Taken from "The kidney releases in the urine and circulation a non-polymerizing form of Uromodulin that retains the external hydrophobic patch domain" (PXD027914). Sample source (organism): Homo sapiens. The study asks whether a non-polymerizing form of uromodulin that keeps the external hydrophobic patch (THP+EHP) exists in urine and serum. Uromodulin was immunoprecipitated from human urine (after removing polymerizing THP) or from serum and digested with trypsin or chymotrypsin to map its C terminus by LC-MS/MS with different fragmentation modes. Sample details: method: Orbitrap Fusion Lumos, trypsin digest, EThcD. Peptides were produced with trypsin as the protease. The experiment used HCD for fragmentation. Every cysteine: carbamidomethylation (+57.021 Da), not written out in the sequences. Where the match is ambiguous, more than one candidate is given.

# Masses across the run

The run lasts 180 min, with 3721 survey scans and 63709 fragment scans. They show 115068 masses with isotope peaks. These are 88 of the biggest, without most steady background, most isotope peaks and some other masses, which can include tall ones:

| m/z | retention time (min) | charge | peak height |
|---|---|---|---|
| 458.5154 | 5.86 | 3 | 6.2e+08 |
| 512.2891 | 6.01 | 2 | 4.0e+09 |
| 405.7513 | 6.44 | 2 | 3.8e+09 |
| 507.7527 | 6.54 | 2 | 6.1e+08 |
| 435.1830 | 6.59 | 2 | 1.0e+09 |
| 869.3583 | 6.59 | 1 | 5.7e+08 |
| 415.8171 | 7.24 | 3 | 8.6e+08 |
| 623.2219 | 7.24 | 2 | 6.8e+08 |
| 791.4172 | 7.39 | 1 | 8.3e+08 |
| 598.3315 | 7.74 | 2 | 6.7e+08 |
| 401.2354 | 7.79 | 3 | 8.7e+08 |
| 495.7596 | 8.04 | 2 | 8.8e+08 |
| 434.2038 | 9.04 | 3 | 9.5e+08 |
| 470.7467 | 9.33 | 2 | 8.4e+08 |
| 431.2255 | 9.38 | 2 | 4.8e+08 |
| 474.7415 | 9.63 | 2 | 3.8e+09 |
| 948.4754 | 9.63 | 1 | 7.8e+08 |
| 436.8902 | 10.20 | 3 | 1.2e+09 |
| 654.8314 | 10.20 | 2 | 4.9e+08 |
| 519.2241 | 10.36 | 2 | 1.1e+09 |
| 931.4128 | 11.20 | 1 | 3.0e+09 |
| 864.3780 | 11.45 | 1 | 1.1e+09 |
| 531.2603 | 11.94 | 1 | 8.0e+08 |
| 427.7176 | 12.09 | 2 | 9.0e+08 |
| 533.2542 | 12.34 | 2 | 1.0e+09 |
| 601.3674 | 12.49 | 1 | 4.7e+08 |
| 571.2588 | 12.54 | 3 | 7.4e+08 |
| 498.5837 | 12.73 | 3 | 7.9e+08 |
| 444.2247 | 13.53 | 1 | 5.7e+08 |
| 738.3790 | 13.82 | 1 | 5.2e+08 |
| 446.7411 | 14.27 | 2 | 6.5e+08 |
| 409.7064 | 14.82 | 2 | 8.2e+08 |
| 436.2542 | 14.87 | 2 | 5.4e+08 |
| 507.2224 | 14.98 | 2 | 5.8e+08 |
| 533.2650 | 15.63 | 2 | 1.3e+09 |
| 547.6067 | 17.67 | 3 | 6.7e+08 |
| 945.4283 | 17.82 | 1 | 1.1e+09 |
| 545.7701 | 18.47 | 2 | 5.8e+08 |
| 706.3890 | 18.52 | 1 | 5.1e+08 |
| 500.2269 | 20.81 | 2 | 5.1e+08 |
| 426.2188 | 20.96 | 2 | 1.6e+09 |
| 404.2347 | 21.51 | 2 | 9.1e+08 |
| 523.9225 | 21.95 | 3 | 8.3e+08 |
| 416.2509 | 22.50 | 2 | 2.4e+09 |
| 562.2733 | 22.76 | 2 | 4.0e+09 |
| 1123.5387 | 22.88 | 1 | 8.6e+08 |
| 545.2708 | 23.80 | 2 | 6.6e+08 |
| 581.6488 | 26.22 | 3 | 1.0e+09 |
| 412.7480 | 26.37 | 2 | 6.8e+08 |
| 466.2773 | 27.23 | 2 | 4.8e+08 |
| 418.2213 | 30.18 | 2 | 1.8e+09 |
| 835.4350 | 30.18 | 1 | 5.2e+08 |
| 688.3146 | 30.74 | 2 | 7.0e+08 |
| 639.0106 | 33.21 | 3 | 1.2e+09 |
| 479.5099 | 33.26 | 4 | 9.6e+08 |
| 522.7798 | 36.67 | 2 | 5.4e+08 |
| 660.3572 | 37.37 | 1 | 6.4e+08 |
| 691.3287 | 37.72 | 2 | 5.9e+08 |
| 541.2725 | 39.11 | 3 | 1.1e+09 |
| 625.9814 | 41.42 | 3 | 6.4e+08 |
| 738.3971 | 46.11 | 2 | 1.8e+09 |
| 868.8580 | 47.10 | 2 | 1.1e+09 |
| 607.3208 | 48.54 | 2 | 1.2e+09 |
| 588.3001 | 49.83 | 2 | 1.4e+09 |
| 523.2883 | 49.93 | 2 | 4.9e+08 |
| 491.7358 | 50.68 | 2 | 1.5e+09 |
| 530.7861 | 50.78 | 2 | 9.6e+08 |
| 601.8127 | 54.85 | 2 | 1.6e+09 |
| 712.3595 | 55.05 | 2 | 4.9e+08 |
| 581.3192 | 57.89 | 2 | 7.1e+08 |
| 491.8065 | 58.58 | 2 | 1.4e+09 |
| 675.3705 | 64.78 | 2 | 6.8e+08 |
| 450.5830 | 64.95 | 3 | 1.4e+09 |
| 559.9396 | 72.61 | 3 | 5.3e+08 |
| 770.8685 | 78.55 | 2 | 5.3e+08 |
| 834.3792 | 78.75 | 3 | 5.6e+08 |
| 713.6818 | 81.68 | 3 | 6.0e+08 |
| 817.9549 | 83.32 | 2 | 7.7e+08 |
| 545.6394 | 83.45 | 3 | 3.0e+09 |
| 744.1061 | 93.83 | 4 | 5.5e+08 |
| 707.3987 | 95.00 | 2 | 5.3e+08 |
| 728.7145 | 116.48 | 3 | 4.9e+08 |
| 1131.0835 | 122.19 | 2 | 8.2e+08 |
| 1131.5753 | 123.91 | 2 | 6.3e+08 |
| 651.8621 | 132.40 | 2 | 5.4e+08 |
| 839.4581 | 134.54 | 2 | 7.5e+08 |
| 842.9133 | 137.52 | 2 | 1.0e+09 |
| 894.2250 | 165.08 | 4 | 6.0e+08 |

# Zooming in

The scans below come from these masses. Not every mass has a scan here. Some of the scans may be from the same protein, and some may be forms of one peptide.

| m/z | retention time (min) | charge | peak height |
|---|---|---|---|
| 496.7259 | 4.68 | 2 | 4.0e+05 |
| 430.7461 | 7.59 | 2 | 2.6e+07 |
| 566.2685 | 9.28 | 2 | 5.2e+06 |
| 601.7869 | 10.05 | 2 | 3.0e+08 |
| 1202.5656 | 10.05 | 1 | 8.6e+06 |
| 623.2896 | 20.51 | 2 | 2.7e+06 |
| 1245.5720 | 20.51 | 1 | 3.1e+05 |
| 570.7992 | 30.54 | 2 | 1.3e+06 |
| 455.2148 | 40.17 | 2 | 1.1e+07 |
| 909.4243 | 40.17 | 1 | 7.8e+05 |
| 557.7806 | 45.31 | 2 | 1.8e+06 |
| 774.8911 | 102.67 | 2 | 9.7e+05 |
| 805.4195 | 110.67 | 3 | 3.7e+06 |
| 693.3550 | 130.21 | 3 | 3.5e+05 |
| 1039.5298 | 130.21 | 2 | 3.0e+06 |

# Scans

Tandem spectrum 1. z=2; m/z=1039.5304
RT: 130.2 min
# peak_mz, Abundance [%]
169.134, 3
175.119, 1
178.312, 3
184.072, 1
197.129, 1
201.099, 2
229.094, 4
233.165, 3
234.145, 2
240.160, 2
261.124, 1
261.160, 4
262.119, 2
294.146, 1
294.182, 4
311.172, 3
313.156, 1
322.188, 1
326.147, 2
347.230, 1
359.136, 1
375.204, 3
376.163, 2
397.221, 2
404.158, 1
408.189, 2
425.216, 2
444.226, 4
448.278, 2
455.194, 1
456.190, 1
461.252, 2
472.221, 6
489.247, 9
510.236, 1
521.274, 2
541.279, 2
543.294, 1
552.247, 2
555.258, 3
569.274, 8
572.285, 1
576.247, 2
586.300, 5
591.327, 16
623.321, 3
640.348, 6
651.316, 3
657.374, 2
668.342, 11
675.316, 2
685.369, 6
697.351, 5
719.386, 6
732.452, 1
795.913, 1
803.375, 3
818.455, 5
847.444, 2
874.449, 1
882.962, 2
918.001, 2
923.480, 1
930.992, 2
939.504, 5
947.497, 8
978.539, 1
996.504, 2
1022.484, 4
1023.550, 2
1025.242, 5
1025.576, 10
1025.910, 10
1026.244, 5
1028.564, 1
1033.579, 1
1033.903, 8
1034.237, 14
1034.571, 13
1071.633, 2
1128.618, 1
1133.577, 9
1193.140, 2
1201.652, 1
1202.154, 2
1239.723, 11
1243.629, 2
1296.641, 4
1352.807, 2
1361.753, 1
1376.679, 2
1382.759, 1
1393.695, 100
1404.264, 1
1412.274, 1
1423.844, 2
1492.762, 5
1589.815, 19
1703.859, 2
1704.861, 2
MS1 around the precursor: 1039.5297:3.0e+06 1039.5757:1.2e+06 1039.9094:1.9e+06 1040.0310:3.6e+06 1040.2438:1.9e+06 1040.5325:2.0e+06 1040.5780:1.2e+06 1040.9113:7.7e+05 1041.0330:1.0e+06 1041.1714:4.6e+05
Top candidate: LFNNPVPYWEVQPATFR (almost certain)
Matched peaks: 169.134: int(PV-CO); 175.119: y1+; 197.129: int(PV); 201.099: int(NN-CO); 229.094: int(NN); 233.165: a2+; 261.124: int(PY); 261.160: b2+; 262.119: int(FN); 294.182: int(PVP); 311.172: int(NPV); 322.188: y2+; 326.147: int(NNP); 375.204: b3+; 376.163: int(FNN); 425.216: int(NNPV); 461.252: a4+; 472.221: b4-NH3+; 489.247: b4+; 569.274: b5-NH3+; 576.247: int(PYWE); 586.300: b5+; 591.327: y5+; 657.374: a6+; 668.342: b6-NH3+; 675.316: int(PYWEV); 685.369: b6+; 697.351: y11++; 719.386: y6+; 803.375: int(PYWEVQ); 818.455: y7+; 947.497: y8+; 1133.577: y9+; 1296.641: y10+; 1376.679: y11-NH3+; 1393.695: y11+; 1492.762: y12+; 1589.815: y13+; 1703.859: y14+; 1704.861: y14+ isotope

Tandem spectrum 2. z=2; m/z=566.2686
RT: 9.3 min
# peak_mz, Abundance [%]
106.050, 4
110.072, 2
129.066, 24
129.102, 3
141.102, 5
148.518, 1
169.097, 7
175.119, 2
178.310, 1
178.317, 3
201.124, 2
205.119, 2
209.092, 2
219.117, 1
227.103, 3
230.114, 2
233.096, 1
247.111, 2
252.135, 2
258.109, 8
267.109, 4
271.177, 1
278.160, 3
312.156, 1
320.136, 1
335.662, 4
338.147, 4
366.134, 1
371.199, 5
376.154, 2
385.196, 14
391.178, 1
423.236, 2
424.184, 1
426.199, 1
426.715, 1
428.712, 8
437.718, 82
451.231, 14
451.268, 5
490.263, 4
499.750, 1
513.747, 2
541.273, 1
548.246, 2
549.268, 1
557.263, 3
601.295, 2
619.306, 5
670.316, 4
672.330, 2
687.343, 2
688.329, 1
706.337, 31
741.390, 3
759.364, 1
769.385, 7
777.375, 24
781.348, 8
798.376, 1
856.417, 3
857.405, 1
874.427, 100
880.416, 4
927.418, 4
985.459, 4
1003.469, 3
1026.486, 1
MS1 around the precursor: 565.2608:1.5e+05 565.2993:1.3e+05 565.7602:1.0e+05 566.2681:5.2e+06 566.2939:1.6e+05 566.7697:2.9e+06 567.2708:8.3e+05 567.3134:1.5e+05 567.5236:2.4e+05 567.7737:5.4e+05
Top candidate: GAEPASEREVS (almost certain)
Matched peaks: 106.050: y1+; 129.066: b2+; 141.102: int(PA-CO); 169.097: int(PA); 205.119: y2+; 209.092: int(EP-H2O); 227.103: int(EP); 230.114: a3+; 258.109: b3+; 391.178: b8-NH3++; 426.199: b5+; 428.712: y8-H2O++; 437.718: y8++; 490.263: y4+; 513.747: b10++; 541.273: int(PASER); 557.263: prec-H2O++; 601.295: y5-H2O+; 619.306: y5+; 670.316: int(PASERE); 688.329: y6-H2O+; 706.337: y6+; 759.364: y7-H2O+; 777.375: y7+; 781.348: b8-NH3+; 798.376: b8+; 856.417: y8-H2O+; 857.405: y8-NH3+; 874.427: y8+; 927.418: b9+; 985.459: y9-H2O+; 1003.469: y9+; 1026.486: b10+

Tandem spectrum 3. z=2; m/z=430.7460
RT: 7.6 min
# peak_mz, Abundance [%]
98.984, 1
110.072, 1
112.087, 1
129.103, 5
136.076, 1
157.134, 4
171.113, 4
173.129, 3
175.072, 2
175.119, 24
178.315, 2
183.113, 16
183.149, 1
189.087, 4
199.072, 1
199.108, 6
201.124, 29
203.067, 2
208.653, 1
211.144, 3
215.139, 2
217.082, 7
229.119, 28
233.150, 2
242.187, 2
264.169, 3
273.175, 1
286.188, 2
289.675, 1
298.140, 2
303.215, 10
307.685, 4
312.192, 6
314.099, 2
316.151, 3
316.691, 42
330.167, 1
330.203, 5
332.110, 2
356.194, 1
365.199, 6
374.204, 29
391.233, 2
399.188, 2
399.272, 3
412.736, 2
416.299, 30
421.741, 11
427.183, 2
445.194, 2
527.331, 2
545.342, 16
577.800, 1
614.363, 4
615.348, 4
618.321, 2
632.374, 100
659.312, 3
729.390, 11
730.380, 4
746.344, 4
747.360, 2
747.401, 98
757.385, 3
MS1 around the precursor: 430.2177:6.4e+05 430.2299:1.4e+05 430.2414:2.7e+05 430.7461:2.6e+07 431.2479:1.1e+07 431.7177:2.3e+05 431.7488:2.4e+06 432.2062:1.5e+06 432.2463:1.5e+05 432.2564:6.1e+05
Top candidate: IDSELRK (about even); else DISELRK (less likely)
Matched peaks for the leading candidate: 112.087: imm(R-NH3); 129.103: y1-H2O+; 175.072: int(DS-CO); 189.087: int(SE-CO); 199.072: int(SE-H2O); 201.124: a2+; 203.067: int(DS); 217.082: int(SE); 229.119: b2+; 264.169: y4-H2O++; 273.175: y4++; 286.188: y2-NH3+; 298.140: b3-H2O+; 303.215: y2+; 307.685: y5-H2O++; 314.099: int(DSE-H2O); 316.151: b3+; 316.691: y5++; 330.167: int(SEL); 332.110: int(DSE); 365.199: y6-H2O++; 374.204: y6++; 399.272: y3-NH3+; 416.299: y3+; 421.741: prec-H2O++; 427.183: b4-H2O+; 445.194: b4+; 527.331: y4-H2O+; 545.342: y4+; 614.363: y5-H2O+; 615.348: y5-NH3+; 632.374: y5+; 729.390: y6-H2O+; 730.380: y6-NH3+; 747.401: y6+

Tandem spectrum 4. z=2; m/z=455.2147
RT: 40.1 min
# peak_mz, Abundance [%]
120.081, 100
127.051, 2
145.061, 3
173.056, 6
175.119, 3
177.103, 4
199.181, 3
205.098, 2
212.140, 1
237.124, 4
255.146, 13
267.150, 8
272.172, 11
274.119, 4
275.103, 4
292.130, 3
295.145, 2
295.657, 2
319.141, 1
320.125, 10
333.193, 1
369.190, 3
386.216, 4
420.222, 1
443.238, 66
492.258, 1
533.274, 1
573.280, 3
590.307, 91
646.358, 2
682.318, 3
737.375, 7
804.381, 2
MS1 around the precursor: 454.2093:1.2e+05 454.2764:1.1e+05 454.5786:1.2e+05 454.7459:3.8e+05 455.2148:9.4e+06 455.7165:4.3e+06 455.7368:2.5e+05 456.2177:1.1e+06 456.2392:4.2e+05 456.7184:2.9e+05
Top candidate: DGFFGNPR (almost certain)
Matched peaks: 120.081: imm(F); 145.061: a2+; 173.056: b2+; 175.119: y1+; 177.103: int(GF-CO); 205.098: int(GF); 255.146: y2-NH3+; 267.150: int(FF-CO); 272.172: y2+; 292.130: a3+; 295.145: int(FF); 295.657: y5++; 319.141: int(FGN); 320.125: b3+; 369.190: y6++; 386.216: y3+; 443.238: y4+; 573.280: y5-NH3+; 590.307: y5+; 737.375: y6+

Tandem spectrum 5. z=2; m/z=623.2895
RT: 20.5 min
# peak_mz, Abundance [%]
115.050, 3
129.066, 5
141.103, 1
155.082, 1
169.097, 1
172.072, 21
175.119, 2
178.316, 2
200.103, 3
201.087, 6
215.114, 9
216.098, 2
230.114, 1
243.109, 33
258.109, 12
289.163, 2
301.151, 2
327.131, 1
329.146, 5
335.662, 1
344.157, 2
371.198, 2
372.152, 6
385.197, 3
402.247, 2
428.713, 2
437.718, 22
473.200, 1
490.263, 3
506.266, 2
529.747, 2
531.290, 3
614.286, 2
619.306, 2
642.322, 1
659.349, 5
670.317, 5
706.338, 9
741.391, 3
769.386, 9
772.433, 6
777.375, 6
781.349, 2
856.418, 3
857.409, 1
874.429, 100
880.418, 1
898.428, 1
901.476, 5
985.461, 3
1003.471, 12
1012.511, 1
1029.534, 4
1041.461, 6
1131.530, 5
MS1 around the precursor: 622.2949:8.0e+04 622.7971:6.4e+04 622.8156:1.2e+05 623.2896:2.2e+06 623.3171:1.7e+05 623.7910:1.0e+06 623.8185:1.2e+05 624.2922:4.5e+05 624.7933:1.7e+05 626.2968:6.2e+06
Against scan 2, the neutral mass is about 114.04 Da heavier. Shared peaks include that scan's y4+, y5+, y6+, y7+, y8+, y8++ and y9+. Shifted by that mass: scan 2's b2+ to 243.109 (b3+ here), b3+ to 372.152 (b4+ here), b9+ to 1041.461 (b10+ here).
Top candidate: [+43.0058]-AGAEPASEREVS (highly likely)
Matched peaks: 115.050: b1+; 129.066: int(GA); 141.103: int(PA-CO); 169.097: int(PA); 172.072: b2+; 201.087: int(AE); 215.114: a3+; 243.109: b3+; 258.109: int(GAE); 344.157: a4+; 372.152: b4+; 428.713: y8-H2O++; 437.718: y8++; 490.263: y4+; 614.286: prec-H2O++; 619.306: y5+; 670.317: int(PASERE); 706.338: y6+; 777.375: y7+; 856.418: y8-H2O+; 857.409: y8-NH3+; 874.429: y8+; 985.461: y9-H2O+; 1003.471: y9+; 1041.461: b10+; 1131.530: y11+

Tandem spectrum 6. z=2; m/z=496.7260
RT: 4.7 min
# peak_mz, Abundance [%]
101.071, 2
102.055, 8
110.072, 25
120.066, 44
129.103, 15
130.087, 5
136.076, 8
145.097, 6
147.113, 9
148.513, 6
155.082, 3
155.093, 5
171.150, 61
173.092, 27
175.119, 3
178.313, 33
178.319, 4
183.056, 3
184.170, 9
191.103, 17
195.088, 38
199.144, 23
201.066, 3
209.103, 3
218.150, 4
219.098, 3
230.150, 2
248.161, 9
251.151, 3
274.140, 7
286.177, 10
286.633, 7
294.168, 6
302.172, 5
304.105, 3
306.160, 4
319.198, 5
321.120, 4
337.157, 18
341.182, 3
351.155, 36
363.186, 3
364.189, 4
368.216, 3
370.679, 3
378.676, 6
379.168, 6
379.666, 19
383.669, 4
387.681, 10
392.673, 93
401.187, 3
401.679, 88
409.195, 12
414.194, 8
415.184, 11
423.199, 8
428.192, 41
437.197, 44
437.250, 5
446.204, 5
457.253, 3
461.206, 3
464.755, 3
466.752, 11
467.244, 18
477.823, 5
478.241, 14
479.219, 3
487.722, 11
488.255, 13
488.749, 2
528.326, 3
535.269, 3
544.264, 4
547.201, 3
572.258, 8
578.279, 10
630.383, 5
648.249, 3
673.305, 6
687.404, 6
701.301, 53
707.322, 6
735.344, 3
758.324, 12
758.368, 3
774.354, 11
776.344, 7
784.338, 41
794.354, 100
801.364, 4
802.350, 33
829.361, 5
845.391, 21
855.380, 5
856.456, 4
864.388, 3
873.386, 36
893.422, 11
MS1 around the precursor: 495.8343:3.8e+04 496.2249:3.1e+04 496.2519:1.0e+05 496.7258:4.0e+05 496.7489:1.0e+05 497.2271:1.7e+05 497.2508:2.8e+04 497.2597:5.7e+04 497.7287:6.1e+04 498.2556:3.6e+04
Top candidate: HRDYETAT (almost certain)
Matched peaks: 102.055: y1-H2O+; 110.072: imm(H); 120.066: y1+; 136.076: imm(Y); 173.092: y2-H2O+; 191.103: y2+; 274.140: y3-H2O+; 286.633: b4++; 294.168: b2+; 351.155: b5++; 392.673: b6-H2O++; 401.679: b6++; 409.195: b3+; 428.192: y7++; 437.197: b7++; 487.722: prec-H2O++; 544.264: a4+; 572.258: b4+; 673.305: a5+; 701.301: b5+; 774.354: a6+; 784.338: b6-H2O+; 802.350: b6+; 845.391: a7+; 855.380: y7+; 873.386: b7+

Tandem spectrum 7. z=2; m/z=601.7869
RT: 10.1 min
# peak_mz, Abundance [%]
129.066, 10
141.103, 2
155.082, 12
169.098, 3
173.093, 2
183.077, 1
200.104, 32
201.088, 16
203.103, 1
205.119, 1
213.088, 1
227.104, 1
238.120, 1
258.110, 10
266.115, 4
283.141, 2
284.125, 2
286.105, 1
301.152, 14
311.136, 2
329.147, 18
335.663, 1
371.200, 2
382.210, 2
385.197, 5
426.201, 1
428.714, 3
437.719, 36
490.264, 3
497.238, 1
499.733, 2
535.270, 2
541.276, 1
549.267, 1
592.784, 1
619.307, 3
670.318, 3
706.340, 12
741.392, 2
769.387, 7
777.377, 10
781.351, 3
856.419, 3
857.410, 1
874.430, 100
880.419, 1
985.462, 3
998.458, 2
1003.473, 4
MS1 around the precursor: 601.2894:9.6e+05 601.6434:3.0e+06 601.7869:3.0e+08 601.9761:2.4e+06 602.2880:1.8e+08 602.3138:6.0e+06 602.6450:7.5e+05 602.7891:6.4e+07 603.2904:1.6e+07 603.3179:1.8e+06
Relative to scan 5, the neutral mass is about 43.01 Da lighter. Shared peaks include that scan's y4+, y5+, y6+, y7+, y8+, y8++ and y9+. Shifted by that mass: that scan's b2+ to 129.066, b3+ to 200.104, b4+ to 329.147, b10+ to 998.458.
Top candidate: AGAEPASEREVS (almost certain)
Matched peaks: 129.066: b2+; 141.103: int(PA-CO); 169.098: int(PA); 173.093: int(AE-CO); 183.077: int(AE-H2O); 200.104: b3+; 201.088: int(AE); 205.119: y2+; 227.104: int(EP); 258.110: int(GAE); 301.152: a4+; 311.136: b4-H2O+; 329.147: b4+; 426.201: b5+; 428.714: y8-H2O++; 437.719: y8++; 490.264: y4+; 497.238: b6+; 499.733: b10++; 541.276: int(PASER); 549.267: b11++; 592.784: prec-H2O++; 619.307: y5+; 670.318: int(PASERE); 706.340: y6+; 777.377: y7+; 856.419: y8-H2O+; 857.410: y8-NH3+; 874.430: y8+; 985.462: y9-H2O+; 998.458: b10+; 1003.473: y9+

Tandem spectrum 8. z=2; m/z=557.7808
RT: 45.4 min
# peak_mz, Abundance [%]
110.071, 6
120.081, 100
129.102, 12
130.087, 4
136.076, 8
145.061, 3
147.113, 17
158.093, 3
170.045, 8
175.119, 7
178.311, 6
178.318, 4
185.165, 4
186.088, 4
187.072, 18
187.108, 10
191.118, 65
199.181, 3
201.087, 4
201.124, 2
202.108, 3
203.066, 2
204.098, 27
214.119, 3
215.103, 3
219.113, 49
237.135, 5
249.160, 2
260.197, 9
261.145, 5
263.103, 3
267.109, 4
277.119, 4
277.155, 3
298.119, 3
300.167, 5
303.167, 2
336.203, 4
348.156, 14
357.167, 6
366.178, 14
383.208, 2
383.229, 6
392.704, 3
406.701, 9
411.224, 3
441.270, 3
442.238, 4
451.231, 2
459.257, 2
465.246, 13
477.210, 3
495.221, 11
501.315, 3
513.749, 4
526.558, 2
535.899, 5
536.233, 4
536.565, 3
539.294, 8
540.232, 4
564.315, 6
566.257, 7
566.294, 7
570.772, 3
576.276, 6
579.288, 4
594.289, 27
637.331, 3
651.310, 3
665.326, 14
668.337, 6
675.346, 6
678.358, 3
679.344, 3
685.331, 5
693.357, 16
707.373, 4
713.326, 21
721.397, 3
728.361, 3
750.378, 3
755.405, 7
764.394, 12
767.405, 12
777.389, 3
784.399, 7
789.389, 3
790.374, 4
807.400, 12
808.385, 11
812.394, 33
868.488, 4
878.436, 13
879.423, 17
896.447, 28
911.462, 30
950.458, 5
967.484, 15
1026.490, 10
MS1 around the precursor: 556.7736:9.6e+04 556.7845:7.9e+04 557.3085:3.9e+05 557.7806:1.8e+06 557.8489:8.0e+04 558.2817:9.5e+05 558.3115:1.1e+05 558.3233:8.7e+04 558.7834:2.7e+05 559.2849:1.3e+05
Top candidate: FAEVEHVVNA (almost certain)
Matched peaks: 110.071: imm(H); 120.081: imm(F); 186.088: y2-H2O+; 187.072: y2-NH3+; 191.118: a2+; 201.087: int(AE); 204.098: y2+; 214.119: int(VN); 219.113: b2+; 237.135: int(HV); 267.109: int(EH); 303.167: y3+; 336.203: int(HVV); 348.156: b3+; 357.167: b6++; 366.178: int(VEH); 406.701: b7++; 465.246: int(VEHV); 495.221: int(EVEH); 539.294: y5+; 651.310: y6-NH3+; 668.337: y6+; 685.331: a6+; 713.326: b6+; 750.378: y7-NH3+; 767.405: y7+; 784.399: a7+; 812.394: b7+; 878.436: y8-H2O+; 879.423: y8-NH3+; 896.447: y8+; 911.462: b8+; 950.458: y9-NH3+; 967.484: y9+

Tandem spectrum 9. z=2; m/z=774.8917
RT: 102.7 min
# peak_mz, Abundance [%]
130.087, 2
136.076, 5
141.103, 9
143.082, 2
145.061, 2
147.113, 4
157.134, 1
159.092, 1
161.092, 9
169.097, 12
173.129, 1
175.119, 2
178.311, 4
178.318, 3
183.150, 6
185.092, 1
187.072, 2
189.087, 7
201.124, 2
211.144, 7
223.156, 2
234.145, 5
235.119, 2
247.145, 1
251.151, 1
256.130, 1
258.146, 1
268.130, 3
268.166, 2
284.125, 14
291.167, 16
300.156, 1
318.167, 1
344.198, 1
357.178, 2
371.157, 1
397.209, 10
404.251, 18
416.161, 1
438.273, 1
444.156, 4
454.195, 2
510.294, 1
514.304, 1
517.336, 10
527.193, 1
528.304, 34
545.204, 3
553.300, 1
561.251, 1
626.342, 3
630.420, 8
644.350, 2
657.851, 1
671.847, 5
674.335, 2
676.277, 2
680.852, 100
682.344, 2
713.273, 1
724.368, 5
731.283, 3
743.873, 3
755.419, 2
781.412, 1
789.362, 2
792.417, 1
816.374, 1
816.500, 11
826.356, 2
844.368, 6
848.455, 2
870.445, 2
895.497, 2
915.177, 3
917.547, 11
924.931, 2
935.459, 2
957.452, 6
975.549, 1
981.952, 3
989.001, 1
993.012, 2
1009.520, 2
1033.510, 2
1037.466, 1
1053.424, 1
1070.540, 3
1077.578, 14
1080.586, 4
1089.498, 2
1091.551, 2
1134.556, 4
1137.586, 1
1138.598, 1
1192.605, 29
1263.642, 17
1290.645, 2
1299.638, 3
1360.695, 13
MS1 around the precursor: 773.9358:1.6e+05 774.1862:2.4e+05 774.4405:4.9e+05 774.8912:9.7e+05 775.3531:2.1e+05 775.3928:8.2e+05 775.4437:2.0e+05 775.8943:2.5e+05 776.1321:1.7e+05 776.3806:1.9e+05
Top candidate: TSPAN[+0.9840]CTWLILGSK (almost certain)
Matched peaks: 130.087: y1-NH3+; 141.103: int(PA-CO); 145.061: int(GS); 147.113: y1+; 159.092: imm(W); 161.092: a2+; 169.097: int(PA); 185.092: int(SP); 187.072: int(AN[+0.9840]); 189.087: b2+; 234.145: y2+; 256.130: int(SPA); 258.146: a3+; 268.130: b3-H2O+; 284.125: int(PAN[+0.9840]); 291.167: y3+; 357.178: b4+; 371.157: int(SPAN[+0.9840]); 404.251: y4+; 444.156: int(PAN[+0.9840]C); 454.195: b5-H2O+; 514.304: int(TWLI); 517.336: y5+; 545.204: int(PAN[+0.9840]CT); 561.251: int(CTWL); 630.420: y6+; 671.847: y12-H2O++; 680.852: y12++; 724.368: y13++; 731.283: int(PAN[+0.9840]CTW); 816.500: y7+; 917.547: y8+; 1077.578: y9+; 1192.605: y10+; 1263.642: y11+; 1360.695: y12+

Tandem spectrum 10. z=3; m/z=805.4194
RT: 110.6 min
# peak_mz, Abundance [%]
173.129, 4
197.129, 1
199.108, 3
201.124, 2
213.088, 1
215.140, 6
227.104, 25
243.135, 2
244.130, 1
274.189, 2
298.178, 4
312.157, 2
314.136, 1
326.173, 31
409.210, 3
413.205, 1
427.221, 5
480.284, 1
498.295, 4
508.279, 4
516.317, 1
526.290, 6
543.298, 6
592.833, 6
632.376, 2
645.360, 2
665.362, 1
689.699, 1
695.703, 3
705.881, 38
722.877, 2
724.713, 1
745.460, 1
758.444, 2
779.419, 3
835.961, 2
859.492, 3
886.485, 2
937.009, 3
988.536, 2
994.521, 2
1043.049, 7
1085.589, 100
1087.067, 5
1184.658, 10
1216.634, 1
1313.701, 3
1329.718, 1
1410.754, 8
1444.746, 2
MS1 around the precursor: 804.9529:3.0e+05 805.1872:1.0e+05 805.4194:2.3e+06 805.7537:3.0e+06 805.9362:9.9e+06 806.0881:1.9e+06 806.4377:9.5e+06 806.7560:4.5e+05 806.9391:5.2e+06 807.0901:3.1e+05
Top candidate: EISPDTTLLDLQNNDISELRK (highly likely)
Matched peaks: 215.140: a2+; 243.135: b2+; 312.157: b3-H2O+; 409.210: b4-H2O+; 427.221: b4+; 632.376: y5+; 665.362: y11++; 695.703: y18+++; 722.877: y12++; 724.713: y19+++; 745.460: y6+; 779.419: y13++; 835.961: y14++; 886.485: y15++; 937.009: y16++; 994.521: y17++; 1043.049: y18++; 1216.634: y10+; 1329.718: y11+; 1444.746: y12+
Another precursor seems to contribute: SLPEVPETIELEVR, charge 2, m/z 805.94; its peaks: 201.124: b2+; 274.189: y2+; 298.178: b3+; 516.317: y4+; 526.290: b5+; 645.360: y5+; 758.444: y6+; 859.492: y7+; 988.536: y8+; 1085.589: y9+; 1184.658: y10+; 1313.701: y11+; 1410.754: y12+

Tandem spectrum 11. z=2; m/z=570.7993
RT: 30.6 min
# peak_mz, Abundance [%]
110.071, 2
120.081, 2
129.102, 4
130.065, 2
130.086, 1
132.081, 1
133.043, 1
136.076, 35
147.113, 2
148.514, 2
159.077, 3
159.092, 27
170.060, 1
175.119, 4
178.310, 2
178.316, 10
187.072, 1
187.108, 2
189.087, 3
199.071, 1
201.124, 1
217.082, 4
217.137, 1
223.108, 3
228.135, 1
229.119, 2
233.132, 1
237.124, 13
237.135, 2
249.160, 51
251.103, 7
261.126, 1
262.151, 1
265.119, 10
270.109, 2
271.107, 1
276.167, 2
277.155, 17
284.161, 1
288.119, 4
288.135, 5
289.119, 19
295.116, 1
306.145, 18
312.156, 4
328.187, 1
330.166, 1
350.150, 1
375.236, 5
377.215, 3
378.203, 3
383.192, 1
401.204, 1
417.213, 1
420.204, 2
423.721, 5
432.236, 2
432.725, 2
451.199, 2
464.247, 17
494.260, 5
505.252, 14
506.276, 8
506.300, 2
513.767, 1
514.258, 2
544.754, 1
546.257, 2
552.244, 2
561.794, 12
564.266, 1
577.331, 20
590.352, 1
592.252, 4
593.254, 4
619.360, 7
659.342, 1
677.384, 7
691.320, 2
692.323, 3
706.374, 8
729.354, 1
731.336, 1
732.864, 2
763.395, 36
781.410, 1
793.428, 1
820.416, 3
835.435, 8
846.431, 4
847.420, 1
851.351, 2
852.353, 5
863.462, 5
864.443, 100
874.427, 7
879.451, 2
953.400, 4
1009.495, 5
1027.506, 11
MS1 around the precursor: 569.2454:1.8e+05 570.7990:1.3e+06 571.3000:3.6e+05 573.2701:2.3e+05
Top candidate: LYTGEISTTR (almost certain)
Matched peaks: 136.076: imm(Y); 159.077: int(TG); 175.119: y1+; 187.072: int(GE); 189.087: int(ST); 201.124: int(IS); 237.124: int(YT-CO); 249.160: a2+; 265.119: int(YT); 270.109: int(TGE-H2O); 276.167: y2+; 277.155: b2+; 288.119: int(TGE); 312.156: int(EIS-H2O); 330.166: int(EIS); 377.215: y3+; 378.203: b3+; 401.204: int(TGEI); 417.213: b4-H2O+; 423.721: y8-H2O++; 432.725: y8++; 464.247: y4+; 505.252: y9-H2O++; 514.258: y9++; 546.257: b5-H2O+; 561.794: prec-H2O++; 564.266: b5+; 577.331: y5+; 659.342: b6-H2O+; 706.374: y6+; 763.395: y7+; 846.431: y8-H2O+; 847.420: b8-H2O+; 864.443: y8+; 1009.495: y9-H2O+; 1027.506: y9+

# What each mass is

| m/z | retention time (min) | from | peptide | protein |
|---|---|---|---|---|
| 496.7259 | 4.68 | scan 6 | HRDYETAT | ACTN4 |
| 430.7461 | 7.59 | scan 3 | IDSELRK (uncertain) | - |
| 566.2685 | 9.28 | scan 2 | GAEPASEREVS | KNG1 (or a close relative) |
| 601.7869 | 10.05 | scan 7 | AGAEPASEREVS | KNG1 (or a close relative) |
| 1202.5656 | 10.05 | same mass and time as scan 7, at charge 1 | AGAEPASEREVS | KNG1 (or a close relative) |
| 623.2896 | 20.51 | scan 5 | [+43.0058]-AGAEPASEREVS | KNG1 (or a close relative) |
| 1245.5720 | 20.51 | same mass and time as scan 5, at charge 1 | [+43.0058]-AGAEPASEREVS | KNG1 (or a close relative) |
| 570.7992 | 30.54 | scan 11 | LYTGEISTTR | PCDHA8 (or a close relative) |
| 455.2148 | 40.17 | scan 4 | DGFFGNPR | IGHM (or a close relative) |
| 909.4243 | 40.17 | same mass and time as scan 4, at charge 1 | DGFFGNPR | IGHM (or a close relative) |
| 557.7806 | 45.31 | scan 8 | FAEVEHVVNA | DCXR |
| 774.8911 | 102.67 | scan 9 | TSPAN[+0.9840]CTWLILGSK | LRP10 |
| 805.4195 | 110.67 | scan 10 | EISPDTTLLDLQNNDISELRK | BGN |
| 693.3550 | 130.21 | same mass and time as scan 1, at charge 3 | LFNNPVPYWEVQPATFR | BGN |
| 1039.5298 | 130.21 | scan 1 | LFNNPVPYWEVQPATFR | BGN |

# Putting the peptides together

- Scans 1 and 10: 2 peptides of Biglycan (BGN, P21810). These scans cover residues 87-107 and 337-353 of its 368 residues.
- Scans 2, 5 and 7: 2 peptides of Isoform LMW of Kininogen-1 (KNG1, P01042-2). These scans cover residues 416-427 of its 427 residues. Each could also come from a close relative.